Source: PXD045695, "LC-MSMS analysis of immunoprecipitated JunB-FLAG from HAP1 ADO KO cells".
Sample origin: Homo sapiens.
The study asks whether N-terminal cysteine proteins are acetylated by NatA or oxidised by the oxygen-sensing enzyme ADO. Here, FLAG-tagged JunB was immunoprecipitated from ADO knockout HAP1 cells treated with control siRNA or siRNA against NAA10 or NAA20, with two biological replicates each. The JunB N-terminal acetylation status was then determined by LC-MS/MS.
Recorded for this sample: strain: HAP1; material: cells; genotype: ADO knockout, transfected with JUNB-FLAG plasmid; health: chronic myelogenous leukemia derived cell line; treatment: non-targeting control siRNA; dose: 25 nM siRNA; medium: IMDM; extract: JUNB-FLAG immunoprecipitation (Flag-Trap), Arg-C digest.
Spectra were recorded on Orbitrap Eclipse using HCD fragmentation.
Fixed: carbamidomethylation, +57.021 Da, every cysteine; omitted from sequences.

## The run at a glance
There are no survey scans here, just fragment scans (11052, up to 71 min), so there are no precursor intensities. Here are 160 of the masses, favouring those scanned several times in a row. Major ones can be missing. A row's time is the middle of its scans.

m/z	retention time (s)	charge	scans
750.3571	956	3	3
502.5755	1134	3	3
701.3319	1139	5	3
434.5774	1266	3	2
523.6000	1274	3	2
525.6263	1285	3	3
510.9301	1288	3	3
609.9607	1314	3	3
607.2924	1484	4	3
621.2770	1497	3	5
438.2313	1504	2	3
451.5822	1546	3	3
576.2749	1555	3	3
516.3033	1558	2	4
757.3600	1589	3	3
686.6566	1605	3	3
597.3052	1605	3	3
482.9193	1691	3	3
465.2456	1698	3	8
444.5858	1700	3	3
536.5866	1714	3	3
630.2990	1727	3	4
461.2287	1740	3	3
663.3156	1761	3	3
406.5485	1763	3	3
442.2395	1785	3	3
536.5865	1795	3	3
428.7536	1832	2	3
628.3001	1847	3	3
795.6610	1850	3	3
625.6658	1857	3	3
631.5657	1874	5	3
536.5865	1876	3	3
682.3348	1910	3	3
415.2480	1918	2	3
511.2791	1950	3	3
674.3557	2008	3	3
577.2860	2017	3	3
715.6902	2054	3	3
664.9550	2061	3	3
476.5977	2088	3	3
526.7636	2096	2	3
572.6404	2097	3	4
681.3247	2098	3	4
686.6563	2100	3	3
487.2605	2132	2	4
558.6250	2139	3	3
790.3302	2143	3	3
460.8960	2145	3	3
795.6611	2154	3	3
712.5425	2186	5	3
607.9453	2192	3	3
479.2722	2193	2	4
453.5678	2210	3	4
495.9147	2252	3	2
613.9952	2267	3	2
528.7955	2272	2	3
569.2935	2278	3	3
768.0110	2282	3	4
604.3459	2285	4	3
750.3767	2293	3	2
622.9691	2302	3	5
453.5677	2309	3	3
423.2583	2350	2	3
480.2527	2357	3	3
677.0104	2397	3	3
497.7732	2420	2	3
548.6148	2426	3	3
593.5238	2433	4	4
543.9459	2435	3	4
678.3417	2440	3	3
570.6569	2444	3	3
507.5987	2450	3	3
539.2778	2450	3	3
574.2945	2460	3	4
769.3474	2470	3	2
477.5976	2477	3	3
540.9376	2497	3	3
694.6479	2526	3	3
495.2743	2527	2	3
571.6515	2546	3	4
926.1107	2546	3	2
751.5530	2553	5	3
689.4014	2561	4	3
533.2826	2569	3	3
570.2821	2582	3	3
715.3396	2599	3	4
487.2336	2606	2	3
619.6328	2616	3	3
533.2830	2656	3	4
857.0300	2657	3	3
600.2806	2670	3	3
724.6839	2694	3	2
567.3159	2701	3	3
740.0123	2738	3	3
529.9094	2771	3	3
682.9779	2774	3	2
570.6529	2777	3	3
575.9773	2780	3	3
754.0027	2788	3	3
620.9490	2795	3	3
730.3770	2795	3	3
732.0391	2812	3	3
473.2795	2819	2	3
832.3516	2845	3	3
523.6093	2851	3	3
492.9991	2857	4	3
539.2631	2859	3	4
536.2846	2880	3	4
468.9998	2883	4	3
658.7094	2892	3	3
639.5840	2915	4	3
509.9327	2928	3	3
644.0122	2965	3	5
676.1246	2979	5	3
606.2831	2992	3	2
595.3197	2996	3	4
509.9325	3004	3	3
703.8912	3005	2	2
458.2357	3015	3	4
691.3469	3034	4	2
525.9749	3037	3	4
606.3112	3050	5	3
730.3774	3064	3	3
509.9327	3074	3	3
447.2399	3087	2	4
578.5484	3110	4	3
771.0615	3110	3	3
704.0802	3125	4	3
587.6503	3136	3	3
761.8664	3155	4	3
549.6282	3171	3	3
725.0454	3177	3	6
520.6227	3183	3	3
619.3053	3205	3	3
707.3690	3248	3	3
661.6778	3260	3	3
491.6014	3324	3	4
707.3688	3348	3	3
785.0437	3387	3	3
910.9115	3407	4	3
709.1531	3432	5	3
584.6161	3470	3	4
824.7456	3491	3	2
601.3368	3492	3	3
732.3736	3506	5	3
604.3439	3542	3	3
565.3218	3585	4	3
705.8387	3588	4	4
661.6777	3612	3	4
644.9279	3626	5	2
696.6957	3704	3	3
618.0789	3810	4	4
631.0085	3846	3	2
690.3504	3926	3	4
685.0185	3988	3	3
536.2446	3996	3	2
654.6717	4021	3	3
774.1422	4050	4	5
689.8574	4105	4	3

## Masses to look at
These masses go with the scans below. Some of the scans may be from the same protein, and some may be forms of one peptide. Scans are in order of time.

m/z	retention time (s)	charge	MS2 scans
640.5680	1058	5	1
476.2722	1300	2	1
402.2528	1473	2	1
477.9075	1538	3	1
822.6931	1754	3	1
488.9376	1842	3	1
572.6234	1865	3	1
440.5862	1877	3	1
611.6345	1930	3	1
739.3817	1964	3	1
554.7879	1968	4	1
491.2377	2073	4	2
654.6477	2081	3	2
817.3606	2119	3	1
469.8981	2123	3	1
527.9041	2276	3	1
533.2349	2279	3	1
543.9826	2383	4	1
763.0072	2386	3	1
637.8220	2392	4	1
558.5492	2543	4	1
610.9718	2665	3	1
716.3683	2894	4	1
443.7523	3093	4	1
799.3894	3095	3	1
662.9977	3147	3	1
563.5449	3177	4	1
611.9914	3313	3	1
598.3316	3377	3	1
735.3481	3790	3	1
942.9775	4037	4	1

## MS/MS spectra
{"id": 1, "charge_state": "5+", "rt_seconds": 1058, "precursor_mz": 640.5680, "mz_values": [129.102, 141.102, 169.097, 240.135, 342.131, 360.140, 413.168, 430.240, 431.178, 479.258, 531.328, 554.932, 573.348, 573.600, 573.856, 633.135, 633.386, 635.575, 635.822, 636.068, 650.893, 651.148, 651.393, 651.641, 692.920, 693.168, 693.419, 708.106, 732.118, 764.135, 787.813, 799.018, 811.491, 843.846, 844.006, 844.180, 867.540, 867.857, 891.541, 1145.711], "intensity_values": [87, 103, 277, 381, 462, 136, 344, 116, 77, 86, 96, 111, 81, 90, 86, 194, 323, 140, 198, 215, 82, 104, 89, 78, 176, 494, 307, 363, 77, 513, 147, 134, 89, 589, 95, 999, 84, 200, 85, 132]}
Peak annotations: none
Matches: unassigned

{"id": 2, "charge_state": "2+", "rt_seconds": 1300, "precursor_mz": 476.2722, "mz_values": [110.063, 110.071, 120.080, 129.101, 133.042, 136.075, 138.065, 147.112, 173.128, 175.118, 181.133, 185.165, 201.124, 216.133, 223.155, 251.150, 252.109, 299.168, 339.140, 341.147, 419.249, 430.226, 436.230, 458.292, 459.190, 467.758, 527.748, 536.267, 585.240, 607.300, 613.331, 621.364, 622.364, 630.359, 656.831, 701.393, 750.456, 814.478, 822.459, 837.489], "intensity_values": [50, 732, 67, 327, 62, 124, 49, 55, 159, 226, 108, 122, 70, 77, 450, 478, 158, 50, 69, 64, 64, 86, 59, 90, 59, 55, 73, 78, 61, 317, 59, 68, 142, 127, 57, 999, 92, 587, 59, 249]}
Peak annotations:
110.071,immonium H
175.118,y(1)
223.155,a(2)
251.150,b(2)
299.168,int LAN
436.230,b(4)
467.758,precursor-NH3++
613.331,y(5)-NH3
630.359,y(5)
701.393,y(6)
814.478,y(7)
Matches:
* HLANIVER | 0.99

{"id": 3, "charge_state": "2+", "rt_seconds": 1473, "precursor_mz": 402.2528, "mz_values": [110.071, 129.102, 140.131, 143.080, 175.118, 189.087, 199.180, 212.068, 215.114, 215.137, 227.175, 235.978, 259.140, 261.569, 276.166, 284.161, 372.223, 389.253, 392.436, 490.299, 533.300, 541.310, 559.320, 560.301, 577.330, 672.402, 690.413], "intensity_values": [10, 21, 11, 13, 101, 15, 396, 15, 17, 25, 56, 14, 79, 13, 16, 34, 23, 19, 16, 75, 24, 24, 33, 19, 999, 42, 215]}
Peak annotations:
175.118,y(1)
189.087,int ST
199.180,a(2)
215.137,int TI
227.175,b(2)
259.140,y(2)-NH3
276.166,y(2)
372.223,y(3)-NH3
389.253,y(3)
490.299,y(4)
559.320,y(5)-H2O
560.301,y(5)-NH3
577.330,y(5)
672.402,y(6)-H2O
690.413,y(6)
Matches:
* IISTITR | 0.95

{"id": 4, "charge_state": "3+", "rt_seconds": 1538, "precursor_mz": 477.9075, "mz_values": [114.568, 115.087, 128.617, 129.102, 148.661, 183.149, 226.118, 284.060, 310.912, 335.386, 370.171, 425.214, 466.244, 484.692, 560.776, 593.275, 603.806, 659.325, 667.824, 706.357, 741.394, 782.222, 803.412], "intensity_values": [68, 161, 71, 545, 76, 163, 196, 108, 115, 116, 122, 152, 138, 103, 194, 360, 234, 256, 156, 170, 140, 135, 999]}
Peak annotations:
226.118,b(2)
370.171,b(4)
593.275,y(5)
603.806,y(11)++
659.325,y(12)-NH3++
667.824,y(12)++
706.357,y(6)
803.412,y(7)
Matches:
* PQSGMKPLTEGMR | 0.99

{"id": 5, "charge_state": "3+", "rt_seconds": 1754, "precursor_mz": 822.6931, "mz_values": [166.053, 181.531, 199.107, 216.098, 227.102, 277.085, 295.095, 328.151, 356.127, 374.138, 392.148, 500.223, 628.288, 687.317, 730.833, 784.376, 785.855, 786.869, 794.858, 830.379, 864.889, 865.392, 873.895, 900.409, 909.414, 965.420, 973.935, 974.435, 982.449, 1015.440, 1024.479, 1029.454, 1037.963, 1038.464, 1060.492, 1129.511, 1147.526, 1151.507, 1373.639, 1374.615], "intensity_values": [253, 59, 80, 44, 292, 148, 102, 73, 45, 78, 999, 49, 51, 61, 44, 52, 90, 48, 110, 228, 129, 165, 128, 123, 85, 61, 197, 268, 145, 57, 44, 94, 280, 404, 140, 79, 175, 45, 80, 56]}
Peak annotations:
166.053,y(1)
199.107,int PE-CO
216.098,b(2)
227.102,int PE
277.085,y(2)-H2O
295.095,y(2)
328.151,y(3)-CH4SO
374.138,y(3)-H2O
392.148,y(3)
500.223,b(4)
628.288,b(5)
687.317,b(11)++
730.833,b(12)++
784.376,b(6)
785.855,b(13)-H2O++
794.858,b(13)++
830.379,b(14)++
864.889,b(15)-H2O++
865.392,b(15)-NH3++
873.895,b(15)++
900.409,b(16)-H2O++
909.414,b(16)++
965.420,b(17)-NH3++
973.935,b(17)++
974.435,b(17)++ isotope
1029.454,b(18)-NH3++
1037.963,b(18)++
1038.464,b(18)++ isotope
1060.492,b(8)
1129.511,b(9)-H2O
1147.526,b(9)
1373.639,b(11)
Matches:
* TNFHQRFESPESQASAEQPEM(+15.99) | 0.99

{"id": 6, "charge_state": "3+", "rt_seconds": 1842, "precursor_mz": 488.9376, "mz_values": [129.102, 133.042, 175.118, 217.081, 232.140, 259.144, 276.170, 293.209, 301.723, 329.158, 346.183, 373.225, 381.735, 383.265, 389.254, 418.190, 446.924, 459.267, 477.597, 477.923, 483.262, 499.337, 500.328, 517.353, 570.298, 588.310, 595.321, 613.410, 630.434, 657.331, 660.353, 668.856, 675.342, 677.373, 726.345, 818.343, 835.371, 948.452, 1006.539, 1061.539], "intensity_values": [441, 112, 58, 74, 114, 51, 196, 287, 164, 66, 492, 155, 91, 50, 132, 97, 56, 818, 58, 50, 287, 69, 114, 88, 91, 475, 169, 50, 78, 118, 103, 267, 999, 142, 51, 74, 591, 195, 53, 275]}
Peak annotations:
133.042,immonium C(cam)
175.118,y(1)
217.081,int SE
232.140,y(2)
259.144,b(2)-NH3
276.170,b(2)
329.158,y(3)-NH3
346.183,y(3)
389.254,int FKL
418.190,y(7)++
459.267,y(4)
483.262,precursor-NH3+++
499.337,b(4)-H2O
500.328,b(4)-NH3
517.353,b(4)
570.298,y(5)-H2O
588.310,y(5)
595.321,y(10)++
613.410,b(5)-NH3
630.434,b(5)
657.331,y(6)-H2O
668.856,y(11)++
675.342,y(6)
818.343,y(7)-NH3
835.371,y(7)
948.452,y(8)
1006.539,b(8)
1061.539,y(9)
Matches:
* KFKLICSELNGR | 0.99

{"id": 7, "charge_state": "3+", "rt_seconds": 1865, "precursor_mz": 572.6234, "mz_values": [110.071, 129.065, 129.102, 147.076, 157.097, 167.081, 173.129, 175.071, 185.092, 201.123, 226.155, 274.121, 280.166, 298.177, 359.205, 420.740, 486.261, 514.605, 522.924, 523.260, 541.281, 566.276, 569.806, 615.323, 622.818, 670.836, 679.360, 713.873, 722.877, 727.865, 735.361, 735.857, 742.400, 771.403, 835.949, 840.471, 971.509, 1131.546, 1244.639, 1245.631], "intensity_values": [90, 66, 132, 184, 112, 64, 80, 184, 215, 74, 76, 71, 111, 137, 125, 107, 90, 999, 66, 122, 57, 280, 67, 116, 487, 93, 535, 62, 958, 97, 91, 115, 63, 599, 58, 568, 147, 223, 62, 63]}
Peak annotations:
147.076,a(2)
157.097,int SP-CO
167.081,int SP-H2O
173.129,int SI-CO
175.071,b(2)
185.092,int SP
201.123,int SI
226.155,int PK
274.121,int IC
280.166,int PSI-H2O
298.177,int PSI
359.205,y(3)
420.740,y(7)++
486.261,y(8)++
514.605,y(13)+++
566.276,y(9)++
615.323,y(5)
622.818,y(10)++
679.360,y(11)++
713.873,y(12)-H2O++
722.877,y(12)++
727.865,b(13)++
771.403,y(13)++
840.471,y(7)
971.509,y(8)
1131.546,y(9)
1244.639,y(10)
Matches:
* SSPSIICMPKQQPSR | 0.99

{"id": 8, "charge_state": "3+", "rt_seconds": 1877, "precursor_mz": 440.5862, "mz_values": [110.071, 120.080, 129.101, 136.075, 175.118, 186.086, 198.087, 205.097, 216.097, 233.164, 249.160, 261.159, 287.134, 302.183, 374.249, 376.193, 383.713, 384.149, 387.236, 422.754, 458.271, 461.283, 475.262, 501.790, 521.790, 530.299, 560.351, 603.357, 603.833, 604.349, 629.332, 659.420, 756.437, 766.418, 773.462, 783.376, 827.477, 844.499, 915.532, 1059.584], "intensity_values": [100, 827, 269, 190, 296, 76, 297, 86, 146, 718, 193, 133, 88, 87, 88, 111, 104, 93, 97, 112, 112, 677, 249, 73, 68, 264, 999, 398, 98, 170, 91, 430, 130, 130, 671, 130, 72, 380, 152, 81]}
Peak annotations:
120.080,immonium F
175.118,y(1)
186.086,int AN
198.087,int GSA-H2O
205.097,int FG
216.097,int GSA
233.164,a(2)
261.159,b(2)
287.134,int GSAA
374.249,y(3)
387.236,y(7)++
422.754,y(8)++
458.271,y(9)++
461.283,y(4)
501.790,y(10)++
521.790,y(11)-NH3++
530.299,y(11)++
560.351,y(5)
603.833,y(12)++
659.420,y(6)
756.437,y(7)-NH3
773.462,y(7)
827.477,y(8)-NH3
844.499,y(8)
915.532,y(9)
1059.584,y(11)
Matches:
* LFGSAANVVSAKR | 0.99

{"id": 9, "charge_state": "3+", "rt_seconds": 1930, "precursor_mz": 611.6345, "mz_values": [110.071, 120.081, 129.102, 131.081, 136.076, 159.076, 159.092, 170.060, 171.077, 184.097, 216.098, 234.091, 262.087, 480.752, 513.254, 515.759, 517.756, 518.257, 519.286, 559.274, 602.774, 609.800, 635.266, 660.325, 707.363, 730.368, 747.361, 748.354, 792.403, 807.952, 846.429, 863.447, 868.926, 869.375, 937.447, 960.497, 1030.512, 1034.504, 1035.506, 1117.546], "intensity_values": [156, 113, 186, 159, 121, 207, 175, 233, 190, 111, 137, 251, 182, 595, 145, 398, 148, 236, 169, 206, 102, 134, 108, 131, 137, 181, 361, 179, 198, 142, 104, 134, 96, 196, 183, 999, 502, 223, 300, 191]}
Peak annotations:
110.071,immonium H
120.081,immonium F
131.081,a(2)
159.076,b(2)
513.254,y(4)
515.759,y(9)++
559.274,y(10)++
609.800,y(11)++
660.325,y(5)
730.368,y(14)++
747.361,y(6)
846.429,y(7)
1030.512,y(9)
1117.546,y(10)
Matches:
* SASQGALTSPSVSFSNHR | 0.99

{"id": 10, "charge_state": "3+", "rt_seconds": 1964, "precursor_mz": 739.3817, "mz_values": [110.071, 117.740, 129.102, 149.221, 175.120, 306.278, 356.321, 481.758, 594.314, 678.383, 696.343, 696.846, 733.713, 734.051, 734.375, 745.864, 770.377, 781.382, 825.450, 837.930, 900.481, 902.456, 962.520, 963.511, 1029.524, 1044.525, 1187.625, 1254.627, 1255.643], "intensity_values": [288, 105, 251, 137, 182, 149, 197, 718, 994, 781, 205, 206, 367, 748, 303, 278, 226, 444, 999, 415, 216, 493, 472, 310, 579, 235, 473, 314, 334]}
Peak annotations:
110.071,immonium H
175.120,y(1)
481.758,y(8)++
594.314,y(10)++
678.383,y(6)
696.343,b(13)++
696.846,b(13)++ isotope
733.713,precursor-NH3+++
734.051,precursor-NH3+++ isotope
745.864,y(13)++
781.382,y(14)++
825.450,y(7)
837.930,y(15)++
900.481,b(9)
902.456,y(16)++
962.520,y(8)
1029.524,b(10)
1044.525,y(19)++
1187.625,y(10)
1254.627,b(12)
Matches:
* KGNIELASSEPQHFTTTVTR | 0.99

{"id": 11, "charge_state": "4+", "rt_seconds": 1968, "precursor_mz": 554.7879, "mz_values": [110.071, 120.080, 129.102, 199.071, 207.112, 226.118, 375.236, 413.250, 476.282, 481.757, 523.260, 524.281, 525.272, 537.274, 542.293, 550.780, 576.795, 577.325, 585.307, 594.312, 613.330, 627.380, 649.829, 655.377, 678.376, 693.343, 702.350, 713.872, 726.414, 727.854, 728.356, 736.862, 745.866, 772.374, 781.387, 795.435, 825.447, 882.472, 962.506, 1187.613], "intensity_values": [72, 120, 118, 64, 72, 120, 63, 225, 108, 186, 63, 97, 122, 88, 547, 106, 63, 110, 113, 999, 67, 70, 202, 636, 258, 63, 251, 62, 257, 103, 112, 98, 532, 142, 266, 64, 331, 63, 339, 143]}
Same neutral mass as scan 10, in a different charge state and at about the same time. Shared peaks include that scan's y(6), y(7), y(8), y(8)++, y(10), y(10)++, y(13)++ and y(14)++.
Peak annotations:
110.071,immonium H
120.080,immonium F
226.118,int PQ
375.236,y(3)
413.250,b(4)
476.282,y(4)
481.757,y(8)++
524.281,b(5)-H2O
525.272,b(5)-NH3
537.274,y(9)-NH3++
542.293,b(5)
577.325,y(5)
585.307,y(10)-H2O++
594.312,y(10)++
627.380,a(6)
649.829,y(11)-H2O++
655.377,b(6)
678.376,y(6)
693.343,y(12)-H2O++
702.350,y(12)++
726.414,b(7)
736.862,y(13)-H2O++
745.866,y(13)++
772.374,y(14)-H2O++
781.387,y(14)++
795.435,b(8)-H2O
825.447,y(7)
882.472,b(9)-H2O
962.506,y(8)
1187.613,y(10)
Matches:
* KGNIELASSEPQHFTTTVTR | 0.99

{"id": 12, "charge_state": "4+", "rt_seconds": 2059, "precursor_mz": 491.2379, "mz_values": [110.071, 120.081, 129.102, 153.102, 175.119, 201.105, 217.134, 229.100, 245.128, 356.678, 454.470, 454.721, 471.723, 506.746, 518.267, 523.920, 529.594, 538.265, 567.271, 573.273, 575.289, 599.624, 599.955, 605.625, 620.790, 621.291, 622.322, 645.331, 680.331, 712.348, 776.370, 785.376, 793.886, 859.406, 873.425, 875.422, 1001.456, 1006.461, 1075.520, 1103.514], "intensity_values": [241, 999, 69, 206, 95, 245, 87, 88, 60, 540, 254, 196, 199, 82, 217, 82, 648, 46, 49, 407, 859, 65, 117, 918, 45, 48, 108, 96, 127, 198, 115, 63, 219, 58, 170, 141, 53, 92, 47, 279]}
Peak annotations:
110.071,immonium H
120.081,immonium F
175.119,y(1)
201.105,int PM-CO
217.134,a(2)
229.100,int PM
245.128,b(2)
356.678,y(7)++
454.470,y(16)++++
454.721,y(16)++++ isotope
471.723,y(9)++
518.267,y(5)
529.594,y(14)+++
573.273,y(15)+++
575.289,y(6)
605.625,y(16)+++
645.331,int PRYID
712.348,y(7)
785.376,y(14)-NH3++
793.886,y(14)++
859.406,y(15)++
Matches:
* FPMPRYIDTEHGGSQAR | 0.99

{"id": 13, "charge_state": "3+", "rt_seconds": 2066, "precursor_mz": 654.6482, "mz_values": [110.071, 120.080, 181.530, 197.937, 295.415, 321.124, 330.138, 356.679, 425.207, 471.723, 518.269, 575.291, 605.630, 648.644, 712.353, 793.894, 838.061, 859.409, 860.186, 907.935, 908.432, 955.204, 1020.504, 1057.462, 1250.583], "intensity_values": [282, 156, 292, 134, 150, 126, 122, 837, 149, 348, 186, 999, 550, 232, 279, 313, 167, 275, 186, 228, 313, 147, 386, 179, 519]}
The same neutral mass as scan 12, in a different charge state and at about the same time. Recurring here: that scan's y(5), y(6), y(7), y(7)++, y(9)++, y(14)++, y(15)++ and y(16)+++.
Peak annotations:
110.071,immonium H
120.080,immonium F
356.679,y(7)++
471.723,y(9)++
518.269,y(5)
575.291,y(6)
605.630,y(16)+++
648.644,precursor-H2O+++
712.353,y(7)
793.894,y(14)++
859.409,y(15)++
907.935,y(16)++
908.432,y(16)++ isotope
1020.504,b(8)
1057.462,y(10)
1250.583,b(10)
Matches:
* FPMPRYIDTEHGGSQAR | 0.99

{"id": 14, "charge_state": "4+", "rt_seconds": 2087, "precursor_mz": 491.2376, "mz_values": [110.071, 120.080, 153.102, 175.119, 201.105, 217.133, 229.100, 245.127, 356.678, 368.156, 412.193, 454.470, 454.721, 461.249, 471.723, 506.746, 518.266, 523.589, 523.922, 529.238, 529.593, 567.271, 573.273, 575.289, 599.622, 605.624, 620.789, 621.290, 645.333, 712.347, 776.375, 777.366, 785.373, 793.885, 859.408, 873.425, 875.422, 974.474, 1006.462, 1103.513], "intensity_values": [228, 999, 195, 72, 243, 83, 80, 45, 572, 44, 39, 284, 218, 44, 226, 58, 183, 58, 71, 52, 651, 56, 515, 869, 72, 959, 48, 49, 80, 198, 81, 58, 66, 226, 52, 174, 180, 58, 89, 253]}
Same precursor as scan 12 and at about the same time. Shared peaks include that scan's y(7)++, y(9)++, y(14)++, y(14)+++, y(15)++, y(15)+++, y(16)+++ and y(16)++++.
Peak annotations:
110.071,immonium H
120.080,immonium F
175.119,y(1)
201.105,int PM-CO
217.133,a(2)
229.100,int PM
245.127,b(2)
356.678,y(7)++
368.156,int TEH
412.193,y(8)-H2O++
454.470,y(16)++++
454.721,y(16)++++ isotope
461.249,y(4)
471.723,y(9)++
518.266,y(5)
529.238,y(10)++
529.593,y(14)+++
573.273,y(15)+++
575.289,y(6)
605.624,y(16)+++
645.333,int PRYID
712.347,y(7)
785.373,y(14)-NH3++
793.885,y(14)++
859.408,y(15)++
Matches:
* FPMPRYIDTEHGGSQAR | 0.99

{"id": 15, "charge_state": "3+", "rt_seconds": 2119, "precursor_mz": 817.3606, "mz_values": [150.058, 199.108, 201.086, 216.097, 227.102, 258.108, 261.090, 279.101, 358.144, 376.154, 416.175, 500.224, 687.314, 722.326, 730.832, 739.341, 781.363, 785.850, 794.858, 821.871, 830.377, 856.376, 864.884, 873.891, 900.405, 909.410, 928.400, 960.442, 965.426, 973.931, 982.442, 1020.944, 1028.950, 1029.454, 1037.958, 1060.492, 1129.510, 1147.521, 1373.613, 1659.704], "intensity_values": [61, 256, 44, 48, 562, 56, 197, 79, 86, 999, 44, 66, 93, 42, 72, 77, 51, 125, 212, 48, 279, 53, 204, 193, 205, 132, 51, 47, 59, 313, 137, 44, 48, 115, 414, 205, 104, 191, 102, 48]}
Relative to scan 5, the neutral mass is about 16.00 Da lighter. The peaks in common include that scan's b(11)++, b(12)++, b(13)++, b(14)++, b(15)++, b(16)++, b(17)++ and b(18)++. Moved by the same mass: that scan's y(1) to 150.058, y(2) to 279.101, y(3) to 376.154.
Peak annotations:
150.058,y(1)
199.108,int PE-CO
201.086,int AE
216.097,b(2)
227.102,int PE
258.108,int EQ
261.090,y(2)-H2O
279.101,y(2)
358.144,y(3)-H2O
376.154,y(3)
416.175,int ESQA
500.224,b(4)
687.314,b(11)++
730.832,b(12)++
785.850,b(13)-H2O++
794.858,b(13)++
821.871,b(14)-NH3++
830.377,b(14)++
864.884,b(15)-H2O++
873.891,b(15)++
900.405,b(16)-H2O++
909.410,b(16)++
965.426,b(17)-NH3++
973.931,b(17)++
1028.950,b(18)-H2O++
1029.454,b(18)-NH3++
1037.958,b(18)++
1060.492,b(8)
1129.510,b(9)-H2O
1147.521,b(9)
1373.613,b(11)
Matches:
* TNFHQRFESPESQASAEQPEM | 0.99

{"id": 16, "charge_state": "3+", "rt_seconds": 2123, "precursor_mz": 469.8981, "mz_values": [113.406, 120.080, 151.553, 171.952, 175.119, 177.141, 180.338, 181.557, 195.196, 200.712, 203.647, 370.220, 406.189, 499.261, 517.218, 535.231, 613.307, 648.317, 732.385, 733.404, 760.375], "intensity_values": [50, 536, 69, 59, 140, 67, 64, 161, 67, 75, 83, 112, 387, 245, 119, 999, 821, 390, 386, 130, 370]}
Peak annotations:
120.080,immonium F
175.119,y(1)
370.220,b(3)
406.189,y(3)
499.261,b(4)
517.218,y(4)-H2O
535.231,y(4)
613.307,b(5)
648.317,y(5)
732.385,a(6)
760.375,b(6)
Matches:
* RNVENFLEACR | 0.99

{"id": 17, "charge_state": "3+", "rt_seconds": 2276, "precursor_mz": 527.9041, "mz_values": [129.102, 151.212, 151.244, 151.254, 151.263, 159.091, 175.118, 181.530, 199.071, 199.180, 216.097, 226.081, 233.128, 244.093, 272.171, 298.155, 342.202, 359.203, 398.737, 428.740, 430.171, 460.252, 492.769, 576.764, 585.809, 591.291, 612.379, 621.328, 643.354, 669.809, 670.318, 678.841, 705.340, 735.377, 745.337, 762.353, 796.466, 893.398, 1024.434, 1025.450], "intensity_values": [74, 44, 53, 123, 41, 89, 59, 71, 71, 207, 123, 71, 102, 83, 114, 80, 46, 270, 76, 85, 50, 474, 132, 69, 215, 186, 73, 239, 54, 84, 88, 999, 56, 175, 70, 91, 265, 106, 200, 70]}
Peak annotations:
159.091,immonium W
175.118,y(1)
216.097,a(2)
226.081,b(2)-H2O
244.093,b(2)
272.171,y(2)
359.203,y(3)
430.171,b(3)
460.252,y(4)
576.764,y(10)++
591.291,y(5)
669.809,y(11)++
705.340,y(6)
745.337,y(7)-NH3
762.353,y(7)
893.398,y(8)
1024.434,y(9)
Matches:
* NEWKMMGNMTSPR | 0.99

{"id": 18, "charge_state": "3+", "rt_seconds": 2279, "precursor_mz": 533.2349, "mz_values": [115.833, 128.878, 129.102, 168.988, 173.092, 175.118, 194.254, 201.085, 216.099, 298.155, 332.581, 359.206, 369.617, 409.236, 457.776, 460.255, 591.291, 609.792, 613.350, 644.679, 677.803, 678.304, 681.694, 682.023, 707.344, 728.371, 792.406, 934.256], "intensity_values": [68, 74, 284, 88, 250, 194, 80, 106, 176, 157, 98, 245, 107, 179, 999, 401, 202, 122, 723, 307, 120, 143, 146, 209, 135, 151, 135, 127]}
Peak annotations:
175.118,y(1)
216.099,a(2)
359.206,y(3)
460.255,y(4)
591.291,y(5)
677.803,y(11)++
678.304,y(11)++ isotope
Matches:
* NEWKMM(+15.99)GNMTSPR | 0.45
* NEWKM(+15.99)MGNMTSPR | 0.40
Too few site-determining ions to place the modification firmly.

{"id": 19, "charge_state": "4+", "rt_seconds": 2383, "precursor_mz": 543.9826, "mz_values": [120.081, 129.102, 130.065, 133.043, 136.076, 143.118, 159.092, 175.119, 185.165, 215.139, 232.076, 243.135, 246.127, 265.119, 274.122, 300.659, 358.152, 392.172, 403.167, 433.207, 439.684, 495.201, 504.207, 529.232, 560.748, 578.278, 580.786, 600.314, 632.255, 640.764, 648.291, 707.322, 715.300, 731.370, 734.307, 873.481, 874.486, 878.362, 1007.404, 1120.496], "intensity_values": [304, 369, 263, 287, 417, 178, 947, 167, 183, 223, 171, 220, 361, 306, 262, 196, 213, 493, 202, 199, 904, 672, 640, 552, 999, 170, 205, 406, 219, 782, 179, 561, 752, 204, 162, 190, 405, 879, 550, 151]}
Peak annotations:
120.081,immonium F
133.043,immonium C(cam)
136.076,immonium Y
159.092,immonium W
175.119,y(1)
215.139,int LE-CO
232.076,b(2)
243.135,int LE
246.127,int CL-CO
265.119,y(4)++
274.122,int CL
358.152,y(6)++
392.172,y(3)
403.167,int CLE
439.684,y(7)++
495.201,y(8)-H2O++
504.207,y(8)++
529.232,y(4)
560.748,y(9)++
578.278,b(5)
632.255,y(10)-NH3++
640.764,y(10)++
707.322,b(6)
715.300,y(6)
878.362,y(7)
1007.404,y(8)
1120.496,y(9)
Matches:
* ACKFAEWCLEYGEHGCR | 0.99

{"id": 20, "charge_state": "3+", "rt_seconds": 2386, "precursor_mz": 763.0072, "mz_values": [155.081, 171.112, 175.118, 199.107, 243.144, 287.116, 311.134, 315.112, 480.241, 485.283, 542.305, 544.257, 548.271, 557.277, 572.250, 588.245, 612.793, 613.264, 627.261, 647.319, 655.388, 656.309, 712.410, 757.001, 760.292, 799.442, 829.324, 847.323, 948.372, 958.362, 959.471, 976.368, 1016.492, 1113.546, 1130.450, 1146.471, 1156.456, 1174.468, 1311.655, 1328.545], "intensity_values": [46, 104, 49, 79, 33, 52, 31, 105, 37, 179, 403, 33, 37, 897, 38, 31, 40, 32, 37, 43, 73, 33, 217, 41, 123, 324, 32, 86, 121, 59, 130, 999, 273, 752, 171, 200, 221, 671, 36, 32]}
Peak annotations:
155.081,int PG
171.112,int GL
175.118,y(1)
199.107,int PT
243.144,y(5)++
315.112,int PGC
480.241,y(10)++
485.283,y(5)
542.305,y(6)
548.271,y(12)-H2O++
557.277,y(12)++
572.250,int PGCSGL
588.245,b(4)
627.261,b(5)-H2O
647.319,y(14)-H2O++
655.388,y(7)
712.410,y(8)
757.001,precursor-H2O+++
760.292,b(6)
799.442,y(9)
847.323,b(7)
948.372,a(8)
958.362,b(8)-H2O
959.471,y(10)
976.368,b(8)
1016.492,y(11)
1113.546,y(12)
1146.471,a(10)
1156.456,b(10)-H2O
1174.468,b(10)
1311.655,y(14)
1328.545,b(12)
Matches:
* (+42.01)-MEERGDSEPTPGCSGLGPGGVR | 0.99

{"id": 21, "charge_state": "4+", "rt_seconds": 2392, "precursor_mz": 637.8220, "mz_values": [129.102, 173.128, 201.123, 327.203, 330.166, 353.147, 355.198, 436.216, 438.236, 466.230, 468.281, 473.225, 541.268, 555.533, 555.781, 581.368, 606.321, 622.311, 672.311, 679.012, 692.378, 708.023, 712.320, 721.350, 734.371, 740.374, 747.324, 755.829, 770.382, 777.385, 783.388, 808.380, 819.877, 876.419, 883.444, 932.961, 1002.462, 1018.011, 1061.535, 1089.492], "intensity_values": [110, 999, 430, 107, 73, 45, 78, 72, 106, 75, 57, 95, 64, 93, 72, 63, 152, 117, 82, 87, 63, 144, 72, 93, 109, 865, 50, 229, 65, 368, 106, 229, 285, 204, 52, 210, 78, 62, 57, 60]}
Peak annotations:
173.128,a(2)
201.123,b(2)
330.166,b(3)
355.198,int PSGI
436.216,y(4)
468.281,int PSGIL
473.225,y(9)++
555.533,y(22)++++
555.781,y(22)++++ isotope
581.368,int PSGILL
606.321,y(6)
622.311,y(18)+++
679.012,y(20)+++
708.023,y(21)+++
712.320,y(14)++
721.350,y(7)
740.374,y(22)+++
747.324,y(15)-NH3++
755.829,y(15)++
783.388,y(23)+++
808.380,y(8)
819.877,y(16)++
876.419,y(17)++
932.961,y(18)++
1002.462,y(10)
1018.011,y(20)++
1061.535,y(21)++
1089.492,y(11)
Matches:
* SLEPSGILLKSGNYSGHSDGISSSR | 0.99

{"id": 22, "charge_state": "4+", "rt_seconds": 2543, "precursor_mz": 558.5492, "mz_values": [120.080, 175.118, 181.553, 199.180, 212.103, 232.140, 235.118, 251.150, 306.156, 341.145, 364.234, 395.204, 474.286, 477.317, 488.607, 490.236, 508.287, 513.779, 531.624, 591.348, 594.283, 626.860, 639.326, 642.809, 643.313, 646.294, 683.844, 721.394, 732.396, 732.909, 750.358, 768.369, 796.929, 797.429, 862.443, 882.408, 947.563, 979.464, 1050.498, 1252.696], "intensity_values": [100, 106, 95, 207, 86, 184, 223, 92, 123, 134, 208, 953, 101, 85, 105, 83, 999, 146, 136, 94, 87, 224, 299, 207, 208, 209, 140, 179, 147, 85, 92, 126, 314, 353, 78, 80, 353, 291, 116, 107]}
Peak annotations:
175.118,y(1)
199.180,a(2)
212.103,int PN
232.140,y(2)
235.118,int PH
251.150,int IH
306.156,int PHA
341.145,int PNE
364.234,b(3)
395.204,y(3)
474.286,b(8)++
477.317,b(4)
488.607,b(13)+++
490.236,y(8)++
508.287,y(4)
531.624,b(14)+++
594.283,y(10)++
626.860,b(11)++
639.326,y(5)
642.809,y(11)++
643.313,y(11)++ isotope
646.294,int PHAPNE
750.358,y(6)-H2O
768.369,y(6)
796.929,b(14)++
797.429,b(14)++ isotope
862.443,b(15)++
882.408,y(7)
947.563,b(8)
979.464,y(8)
1050.498,y(9)
Matches:
* LIHLNKIDPHAPNEMLYGR | 0.99

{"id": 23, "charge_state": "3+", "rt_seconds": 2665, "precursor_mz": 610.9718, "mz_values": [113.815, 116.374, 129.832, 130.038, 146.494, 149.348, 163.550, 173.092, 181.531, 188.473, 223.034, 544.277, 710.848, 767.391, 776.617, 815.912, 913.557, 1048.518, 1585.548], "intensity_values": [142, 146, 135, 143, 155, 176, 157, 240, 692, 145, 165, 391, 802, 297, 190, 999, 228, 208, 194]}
Peak annotations:
173.092,a(2)
544.277,y(14)+++
710.848,y(12)++
767.391,y(13)++
815.912,y(14)++
Matches:
* AEPIAQRLEEGDEAFR | 0.60

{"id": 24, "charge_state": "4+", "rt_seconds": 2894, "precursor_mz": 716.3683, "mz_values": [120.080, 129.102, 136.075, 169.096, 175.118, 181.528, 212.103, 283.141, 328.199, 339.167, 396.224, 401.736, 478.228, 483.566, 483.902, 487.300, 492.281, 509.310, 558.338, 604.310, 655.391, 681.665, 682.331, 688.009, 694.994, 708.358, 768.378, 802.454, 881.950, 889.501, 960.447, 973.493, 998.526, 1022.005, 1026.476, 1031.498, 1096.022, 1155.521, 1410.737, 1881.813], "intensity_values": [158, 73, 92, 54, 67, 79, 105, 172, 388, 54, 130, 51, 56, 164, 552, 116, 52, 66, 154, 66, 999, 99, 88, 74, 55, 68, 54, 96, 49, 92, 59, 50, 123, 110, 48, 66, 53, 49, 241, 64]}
Peak annotations:
120.080,immonium F
136.075,immonium Y
169.096,int PA
175.118,y(1)
212.103,b(2)
283.141,b(3)
328.199,y(6)++
396.224,b(4)
401.736,y(7)++
487.300,y(4)
492.281,b(5)-NH3
509.310,b(5)
558.338,y(5)
604.310,b(18)+++
655.391,y(6)
802.454,y(7)
1022.005,b(20)-H2O++
1096.022,b(21)-NH3++
Matches:
* PNALLSSPATETVHHSPAYSFPAAIQR | 0.90

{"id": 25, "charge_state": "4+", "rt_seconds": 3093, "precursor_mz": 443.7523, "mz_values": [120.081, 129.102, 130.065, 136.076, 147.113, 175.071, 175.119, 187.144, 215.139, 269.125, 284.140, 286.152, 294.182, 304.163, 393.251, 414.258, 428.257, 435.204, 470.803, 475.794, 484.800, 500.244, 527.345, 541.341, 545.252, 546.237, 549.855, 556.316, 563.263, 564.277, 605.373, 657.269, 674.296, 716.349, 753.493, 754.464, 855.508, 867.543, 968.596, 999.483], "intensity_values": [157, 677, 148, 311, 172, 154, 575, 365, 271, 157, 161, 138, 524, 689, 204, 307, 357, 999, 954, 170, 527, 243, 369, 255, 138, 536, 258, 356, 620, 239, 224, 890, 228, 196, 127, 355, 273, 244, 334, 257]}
Peak annotations:
175.119,y(1)
187.144,a(2)
215.139,b(2)
286.152,y(2)-H2O
304.163,y(2)
428.257,b(7)++
435.204,y(3)
475.794,b(8)-H2O++
484.800,b(8)++
541.341,b(9)++
545.252,y(4)-H2O
546.237,y(4)-NH3
563.263,y(4)
605.373,b(10)++
674.296,y(5)-NH3
855.508,b(7)
968.596,b(8)
Matches:
* LTNKIRELLQQMER | 0.99

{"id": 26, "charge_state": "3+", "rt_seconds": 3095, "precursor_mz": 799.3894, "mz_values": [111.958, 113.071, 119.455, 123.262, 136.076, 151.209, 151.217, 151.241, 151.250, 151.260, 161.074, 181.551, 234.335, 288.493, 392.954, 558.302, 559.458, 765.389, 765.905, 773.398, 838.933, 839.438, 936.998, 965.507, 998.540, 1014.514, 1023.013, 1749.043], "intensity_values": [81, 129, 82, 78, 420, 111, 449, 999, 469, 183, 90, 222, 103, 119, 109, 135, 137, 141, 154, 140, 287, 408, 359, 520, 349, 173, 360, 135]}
Peak annotations:
136.076,immonium Y
161.074,a(2)
558.302,y(6)
773.398,y(9)
838.933,y(17)++
839.438,y(17)++ isotope
936.998,y(19)++
965.507,y(20)++
998.540,y(11)
1014.514,y(21)-NH3++
1023.013,y(21)++
Matches:
* GMYDGPVFDLTTTPKGGTPAGSAR | 0.90

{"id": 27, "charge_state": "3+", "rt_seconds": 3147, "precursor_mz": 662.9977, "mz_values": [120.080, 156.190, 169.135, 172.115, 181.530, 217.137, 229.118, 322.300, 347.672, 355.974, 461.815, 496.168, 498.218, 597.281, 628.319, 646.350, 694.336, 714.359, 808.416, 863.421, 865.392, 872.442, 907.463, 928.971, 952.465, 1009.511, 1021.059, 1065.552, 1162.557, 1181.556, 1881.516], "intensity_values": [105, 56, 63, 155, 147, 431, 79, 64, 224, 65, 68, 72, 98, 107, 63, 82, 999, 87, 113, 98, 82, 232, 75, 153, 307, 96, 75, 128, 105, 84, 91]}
Peak annotations:
120.080,immonium F
229.118,b(2)
347.672,y(5)++
498.218,y(3)
597.281,y(4)
694.336,y(5)
865.392,b(7)
1009.511,y(8)
1162.557,b(10)-H2O
Matches:
* LDFSCNKITTIPVCYR | 0.90

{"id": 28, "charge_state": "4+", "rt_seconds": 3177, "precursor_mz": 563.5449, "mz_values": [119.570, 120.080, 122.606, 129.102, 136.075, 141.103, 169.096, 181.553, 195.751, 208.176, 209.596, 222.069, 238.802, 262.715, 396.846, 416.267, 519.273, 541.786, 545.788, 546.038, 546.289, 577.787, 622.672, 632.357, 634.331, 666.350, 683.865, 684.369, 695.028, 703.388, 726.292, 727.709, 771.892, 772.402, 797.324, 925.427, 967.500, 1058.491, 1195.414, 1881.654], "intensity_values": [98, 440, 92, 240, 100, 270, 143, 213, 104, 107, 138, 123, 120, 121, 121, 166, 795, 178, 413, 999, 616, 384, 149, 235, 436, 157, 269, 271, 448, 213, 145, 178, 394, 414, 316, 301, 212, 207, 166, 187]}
Peak annotations:
120.080,immonium F
141.103,a(2)
169.096,b(2)
545.788,y(18)++++
546.038,y(18)++++ isotope
546.289,y(18)++++ 2nd isotope
577.787,y(9)++
634.331,y(10)++
683.865,y(11)++
684.369,y(11)++ isotope
695.028,y(17)+++
726.292,y(5)
797.324,y(6)
925.427,y(7)
967.500,b(9)-NH3
Matches:
* APSMKELQVLTKKAEDCFR | 0.90

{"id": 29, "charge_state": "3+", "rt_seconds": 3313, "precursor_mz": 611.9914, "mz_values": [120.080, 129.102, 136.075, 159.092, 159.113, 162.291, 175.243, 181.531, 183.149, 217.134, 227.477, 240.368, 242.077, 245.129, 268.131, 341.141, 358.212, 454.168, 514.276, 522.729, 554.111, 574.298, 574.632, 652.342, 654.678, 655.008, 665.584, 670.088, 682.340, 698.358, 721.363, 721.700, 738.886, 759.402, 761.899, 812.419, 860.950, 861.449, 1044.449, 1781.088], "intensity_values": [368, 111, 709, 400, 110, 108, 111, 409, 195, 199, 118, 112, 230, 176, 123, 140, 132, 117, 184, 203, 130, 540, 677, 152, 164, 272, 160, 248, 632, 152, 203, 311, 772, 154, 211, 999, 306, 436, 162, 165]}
Peak annotations:
120.080,immonium F
183.149,a(2)
358.212,b(3)
574.298,y(14)+++
574.632,y(14)+++ isotope
682.340,y(11)++
738.886,y(12)++
812.419,y(13)++
860.950,y(14)++
861.449,y(14)++ isotope
Matches:
* LPFLSAFERQQVENR | 0.90

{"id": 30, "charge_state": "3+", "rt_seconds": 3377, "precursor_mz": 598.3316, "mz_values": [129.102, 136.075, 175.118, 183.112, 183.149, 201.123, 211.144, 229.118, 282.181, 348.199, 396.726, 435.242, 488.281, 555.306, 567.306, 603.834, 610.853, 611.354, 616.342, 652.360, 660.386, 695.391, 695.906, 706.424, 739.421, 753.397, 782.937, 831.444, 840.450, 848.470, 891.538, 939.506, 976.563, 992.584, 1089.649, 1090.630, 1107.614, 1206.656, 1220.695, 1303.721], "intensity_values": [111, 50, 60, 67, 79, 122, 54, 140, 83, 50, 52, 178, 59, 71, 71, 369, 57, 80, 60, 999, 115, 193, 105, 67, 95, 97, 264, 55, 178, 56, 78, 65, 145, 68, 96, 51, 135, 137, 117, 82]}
Peak annotations:
136.075,immonium Y
175.118,y(1)
201.123,a(2)
229.118,b(2)
488.281,y(9)-NH3++
610.853,y(11)++
611.354,y(11)++ isotope
660.386,y(12)++
695.906,y(13)++
706.424,y(6)
739.421,y(14)++
782.937,y(15)++
831.444,y(16)-H2O++
840.450,y(16)++
891.538,y(8)
992.584,y(9)
1107.614,y(10)
1220.695,y(11)
Matches:
* LDSSAVLDTGKYVGLVR | 0.99
Probable second peptide in the scan: KPPMLQPLALPPGLSVHQALER, charge 4, m/z 598.84; its peaks: y(5) 616.342, b(6) 695.391, y(6) 753.397, b(9) 976.563, b(10) 1089.649, y(11) 1206.656

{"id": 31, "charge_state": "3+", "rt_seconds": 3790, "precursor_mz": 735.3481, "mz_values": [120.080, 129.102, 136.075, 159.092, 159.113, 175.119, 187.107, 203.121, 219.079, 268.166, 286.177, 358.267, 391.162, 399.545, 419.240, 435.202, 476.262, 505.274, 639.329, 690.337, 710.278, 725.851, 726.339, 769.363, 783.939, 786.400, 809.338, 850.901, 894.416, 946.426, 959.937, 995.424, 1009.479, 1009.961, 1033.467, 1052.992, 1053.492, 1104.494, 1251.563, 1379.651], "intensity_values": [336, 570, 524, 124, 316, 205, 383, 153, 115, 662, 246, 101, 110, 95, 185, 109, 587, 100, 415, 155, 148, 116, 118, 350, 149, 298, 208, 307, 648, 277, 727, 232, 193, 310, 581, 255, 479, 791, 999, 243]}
Peak annotations:
120.080,immonium F
136.075,immonium Y
159.113,a(2)
175.119,y(1)
187.107,b(2)
219.079,int MS
268.166,b(3)-H2O
286.177,b(3)
419.240,y(3)
476.262,y(4)
639.329,y(5)
690.337,y(11)++
725.851,y(12)++
769.363,y(13)++
786.400,y(6)
850.901,y(14)++
894.416,y(15)++
946.426,y(7)
959.937,y(16)++
1009.479,y(17)++
1033.467,y(8)
1052.992,y(18)++
1053.492,y(18)++ isotope
1104.494,y(9)
1251.563,y(10)
1379.651,y(11)
Matches:
* VSVMSYSAKFASCFYGPFR | 0.99

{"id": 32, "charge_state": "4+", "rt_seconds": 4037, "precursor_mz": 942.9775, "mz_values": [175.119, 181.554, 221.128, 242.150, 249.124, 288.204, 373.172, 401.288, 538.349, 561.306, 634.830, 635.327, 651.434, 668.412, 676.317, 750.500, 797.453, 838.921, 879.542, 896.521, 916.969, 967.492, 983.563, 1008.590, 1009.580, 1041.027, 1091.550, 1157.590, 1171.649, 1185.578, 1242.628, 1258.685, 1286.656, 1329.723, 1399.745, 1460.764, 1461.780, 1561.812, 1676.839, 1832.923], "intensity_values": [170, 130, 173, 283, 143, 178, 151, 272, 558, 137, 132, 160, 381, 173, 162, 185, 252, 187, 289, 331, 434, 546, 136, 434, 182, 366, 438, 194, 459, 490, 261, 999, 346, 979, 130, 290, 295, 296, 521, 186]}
Peak annotations:
175.119,y(1)
221.128,int TF-CO
242.150,b(2)
249.124,int TF
288.204,y(2)
373.172,int TGVD
401.288,y(3)
538.349,y(4)
634.830,b(12)-H2O++
635.327,b(12)-NH3++
651.434,y(5)
668.412,b(6)
750.500,y(6)
797.453,b(7)
838.921,y(14)++
879.542,y(7)
896.521,b(8)
916.969,y(16)++
967.492,y(17)++
983.563,b(9)
1008.590,y(8)
1041.027,y(18)++
1091.550,y(19)++
1171.649,y(9)
1185.578,y(21)++
1258.685,y(10)
1286.656,b(12)
1329.723,y(11)
1399.745,b(13)
1460.764,y(12)
1461.780,y(12) isotope
1561.812,y(13)
1676.839,y(14)
1832.923,y(16)
Matches:
* LQQKGIEVSSSELGMTFTGVDTMASYEEVLHLLR | 0.99

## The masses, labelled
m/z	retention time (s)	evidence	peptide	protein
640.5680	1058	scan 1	unknown	-
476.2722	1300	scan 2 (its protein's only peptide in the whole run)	HLANIVER	TRIM22 (or a close relative) (rests on one peptide)
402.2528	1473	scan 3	IISTITR	CLSTN1 (or a close relative)
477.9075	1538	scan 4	PQSGMKPLTEGMR	DPH7
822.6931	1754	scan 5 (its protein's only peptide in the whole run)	TNFHQRFESPESQASAEQPEM(+15.99)	VPS26A (rests on one peptide)
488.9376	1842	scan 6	KFKLICSELNGR	CLSTN1
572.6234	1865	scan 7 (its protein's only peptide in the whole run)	SSPSIICMPKQQPSR	CNOT2 (rests on one peptide)
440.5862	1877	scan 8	LFGSAANVVSAKR	ZBED1
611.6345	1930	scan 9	SASQGALTSPSVSFSNHR	ARHGAP21
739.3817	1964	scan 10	KGNIELASSEPQHFTTTVTR	LIMCH1
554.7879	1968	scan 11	KGNIELASSEPQHFTTTVTR	LIMCH1
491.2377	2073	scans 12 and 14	FPMPRYIDTEHGGSQAR	SEC23A
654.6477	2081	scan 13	FPMPRYIDTEHGGSQAR	SEC23A
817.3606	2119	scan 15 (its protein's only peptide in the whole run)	TNFHQRFESPESQASAEQPEM	VPS26A (rests on one peptide)
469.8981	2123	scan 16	RNVENFLEACR	LRCH3 (or a close relative)
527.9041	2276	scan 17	NEWKMMGNMTSPR	IVNS1ABP
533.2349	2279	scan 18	NEWKMM(+15.99)GNMTSPR (site uncertain)	IVNS1ABP
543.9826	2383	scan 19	ACKFAEWCLEYGEHGCR	LANCL1
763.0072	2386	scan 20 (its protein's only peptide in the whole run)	(+42.01)-MEERGDSEPTPGCSGLGPGGVR	TSEN15 (rests on one peptide)
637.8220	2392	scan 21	SLEPSGILLKSGNYSGHSDGISSSR	ARHGAP21
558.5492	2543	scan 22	LIHLNKIDPHAPNEMLYGR	LANCL1
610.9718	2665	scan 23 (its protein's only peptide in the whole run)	AEPIAQRLEEGDEAFR (uncertain)	LONRF2, if the peptide is right (rests on one peptide)
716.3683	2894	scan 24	PNALLSSPATETVHHSPAYSFPAAIQR	LRCH3
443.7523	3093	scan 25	LTNKIRELLQQMER	LANCL1
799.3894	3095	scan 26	GMYDGPVFDLTTTPKGGTPAGSAR	DPYSL3
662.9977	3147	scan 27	LDFSCNKITTIPVCYR	LRCH3
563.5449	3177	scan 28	APSMKELQVLTKKAEDCFR	PM20D2
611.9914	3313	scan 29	LPFLSAFERQQVENR	ZBED1
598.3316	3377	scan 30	LDSSAVLDTGKYVGLVR	LRPPRC
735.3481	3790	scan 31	VSVMSYSAKFASCFYGPFR	ALAD
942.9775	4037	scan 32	LQQKGIEVSSSELGMTFTGVDTMASYEEVLHLLR	CLSTN1

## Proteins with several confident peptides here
- Scans 3, 6 and 32: 3 peptides of Calsyntenin-1 (CLSTN1, O94985). These scans cover residues 684-690, 743-776 and 789-800 of its 981 residues. 1 of the peptides could also come from a close relative.
- Scans 8 and 29: 2 peptides of E3 SUMO-protein ligase ZBED1 (ZBED1, O96006). These scans cover residues 482-496 and 621-633 of its 694 residues.
- Scans 9 and 21: 2 peptides of Rho GTPase-activating protein 21 (ARHGAP21, Q5T5U3). These scans cover residues 338-362 and 475-492 of its 1958 residues.
- Scans 16, 24 and 27: 3 peptides of DISP complex protein LRCH3 (LRCH3, Q96II8). These scans cover residues 223-238, 577-603 and 720-730 of its 777 residues. 1 of the peptides could also come from a close relative.
- Scans 19, 22 and 25: 3 peptides of Glutathione S-transferase LANCL1 (LANCL1, O43813). These scans cover residues 36-49, 137-155 and 348-364 of its 399 residues.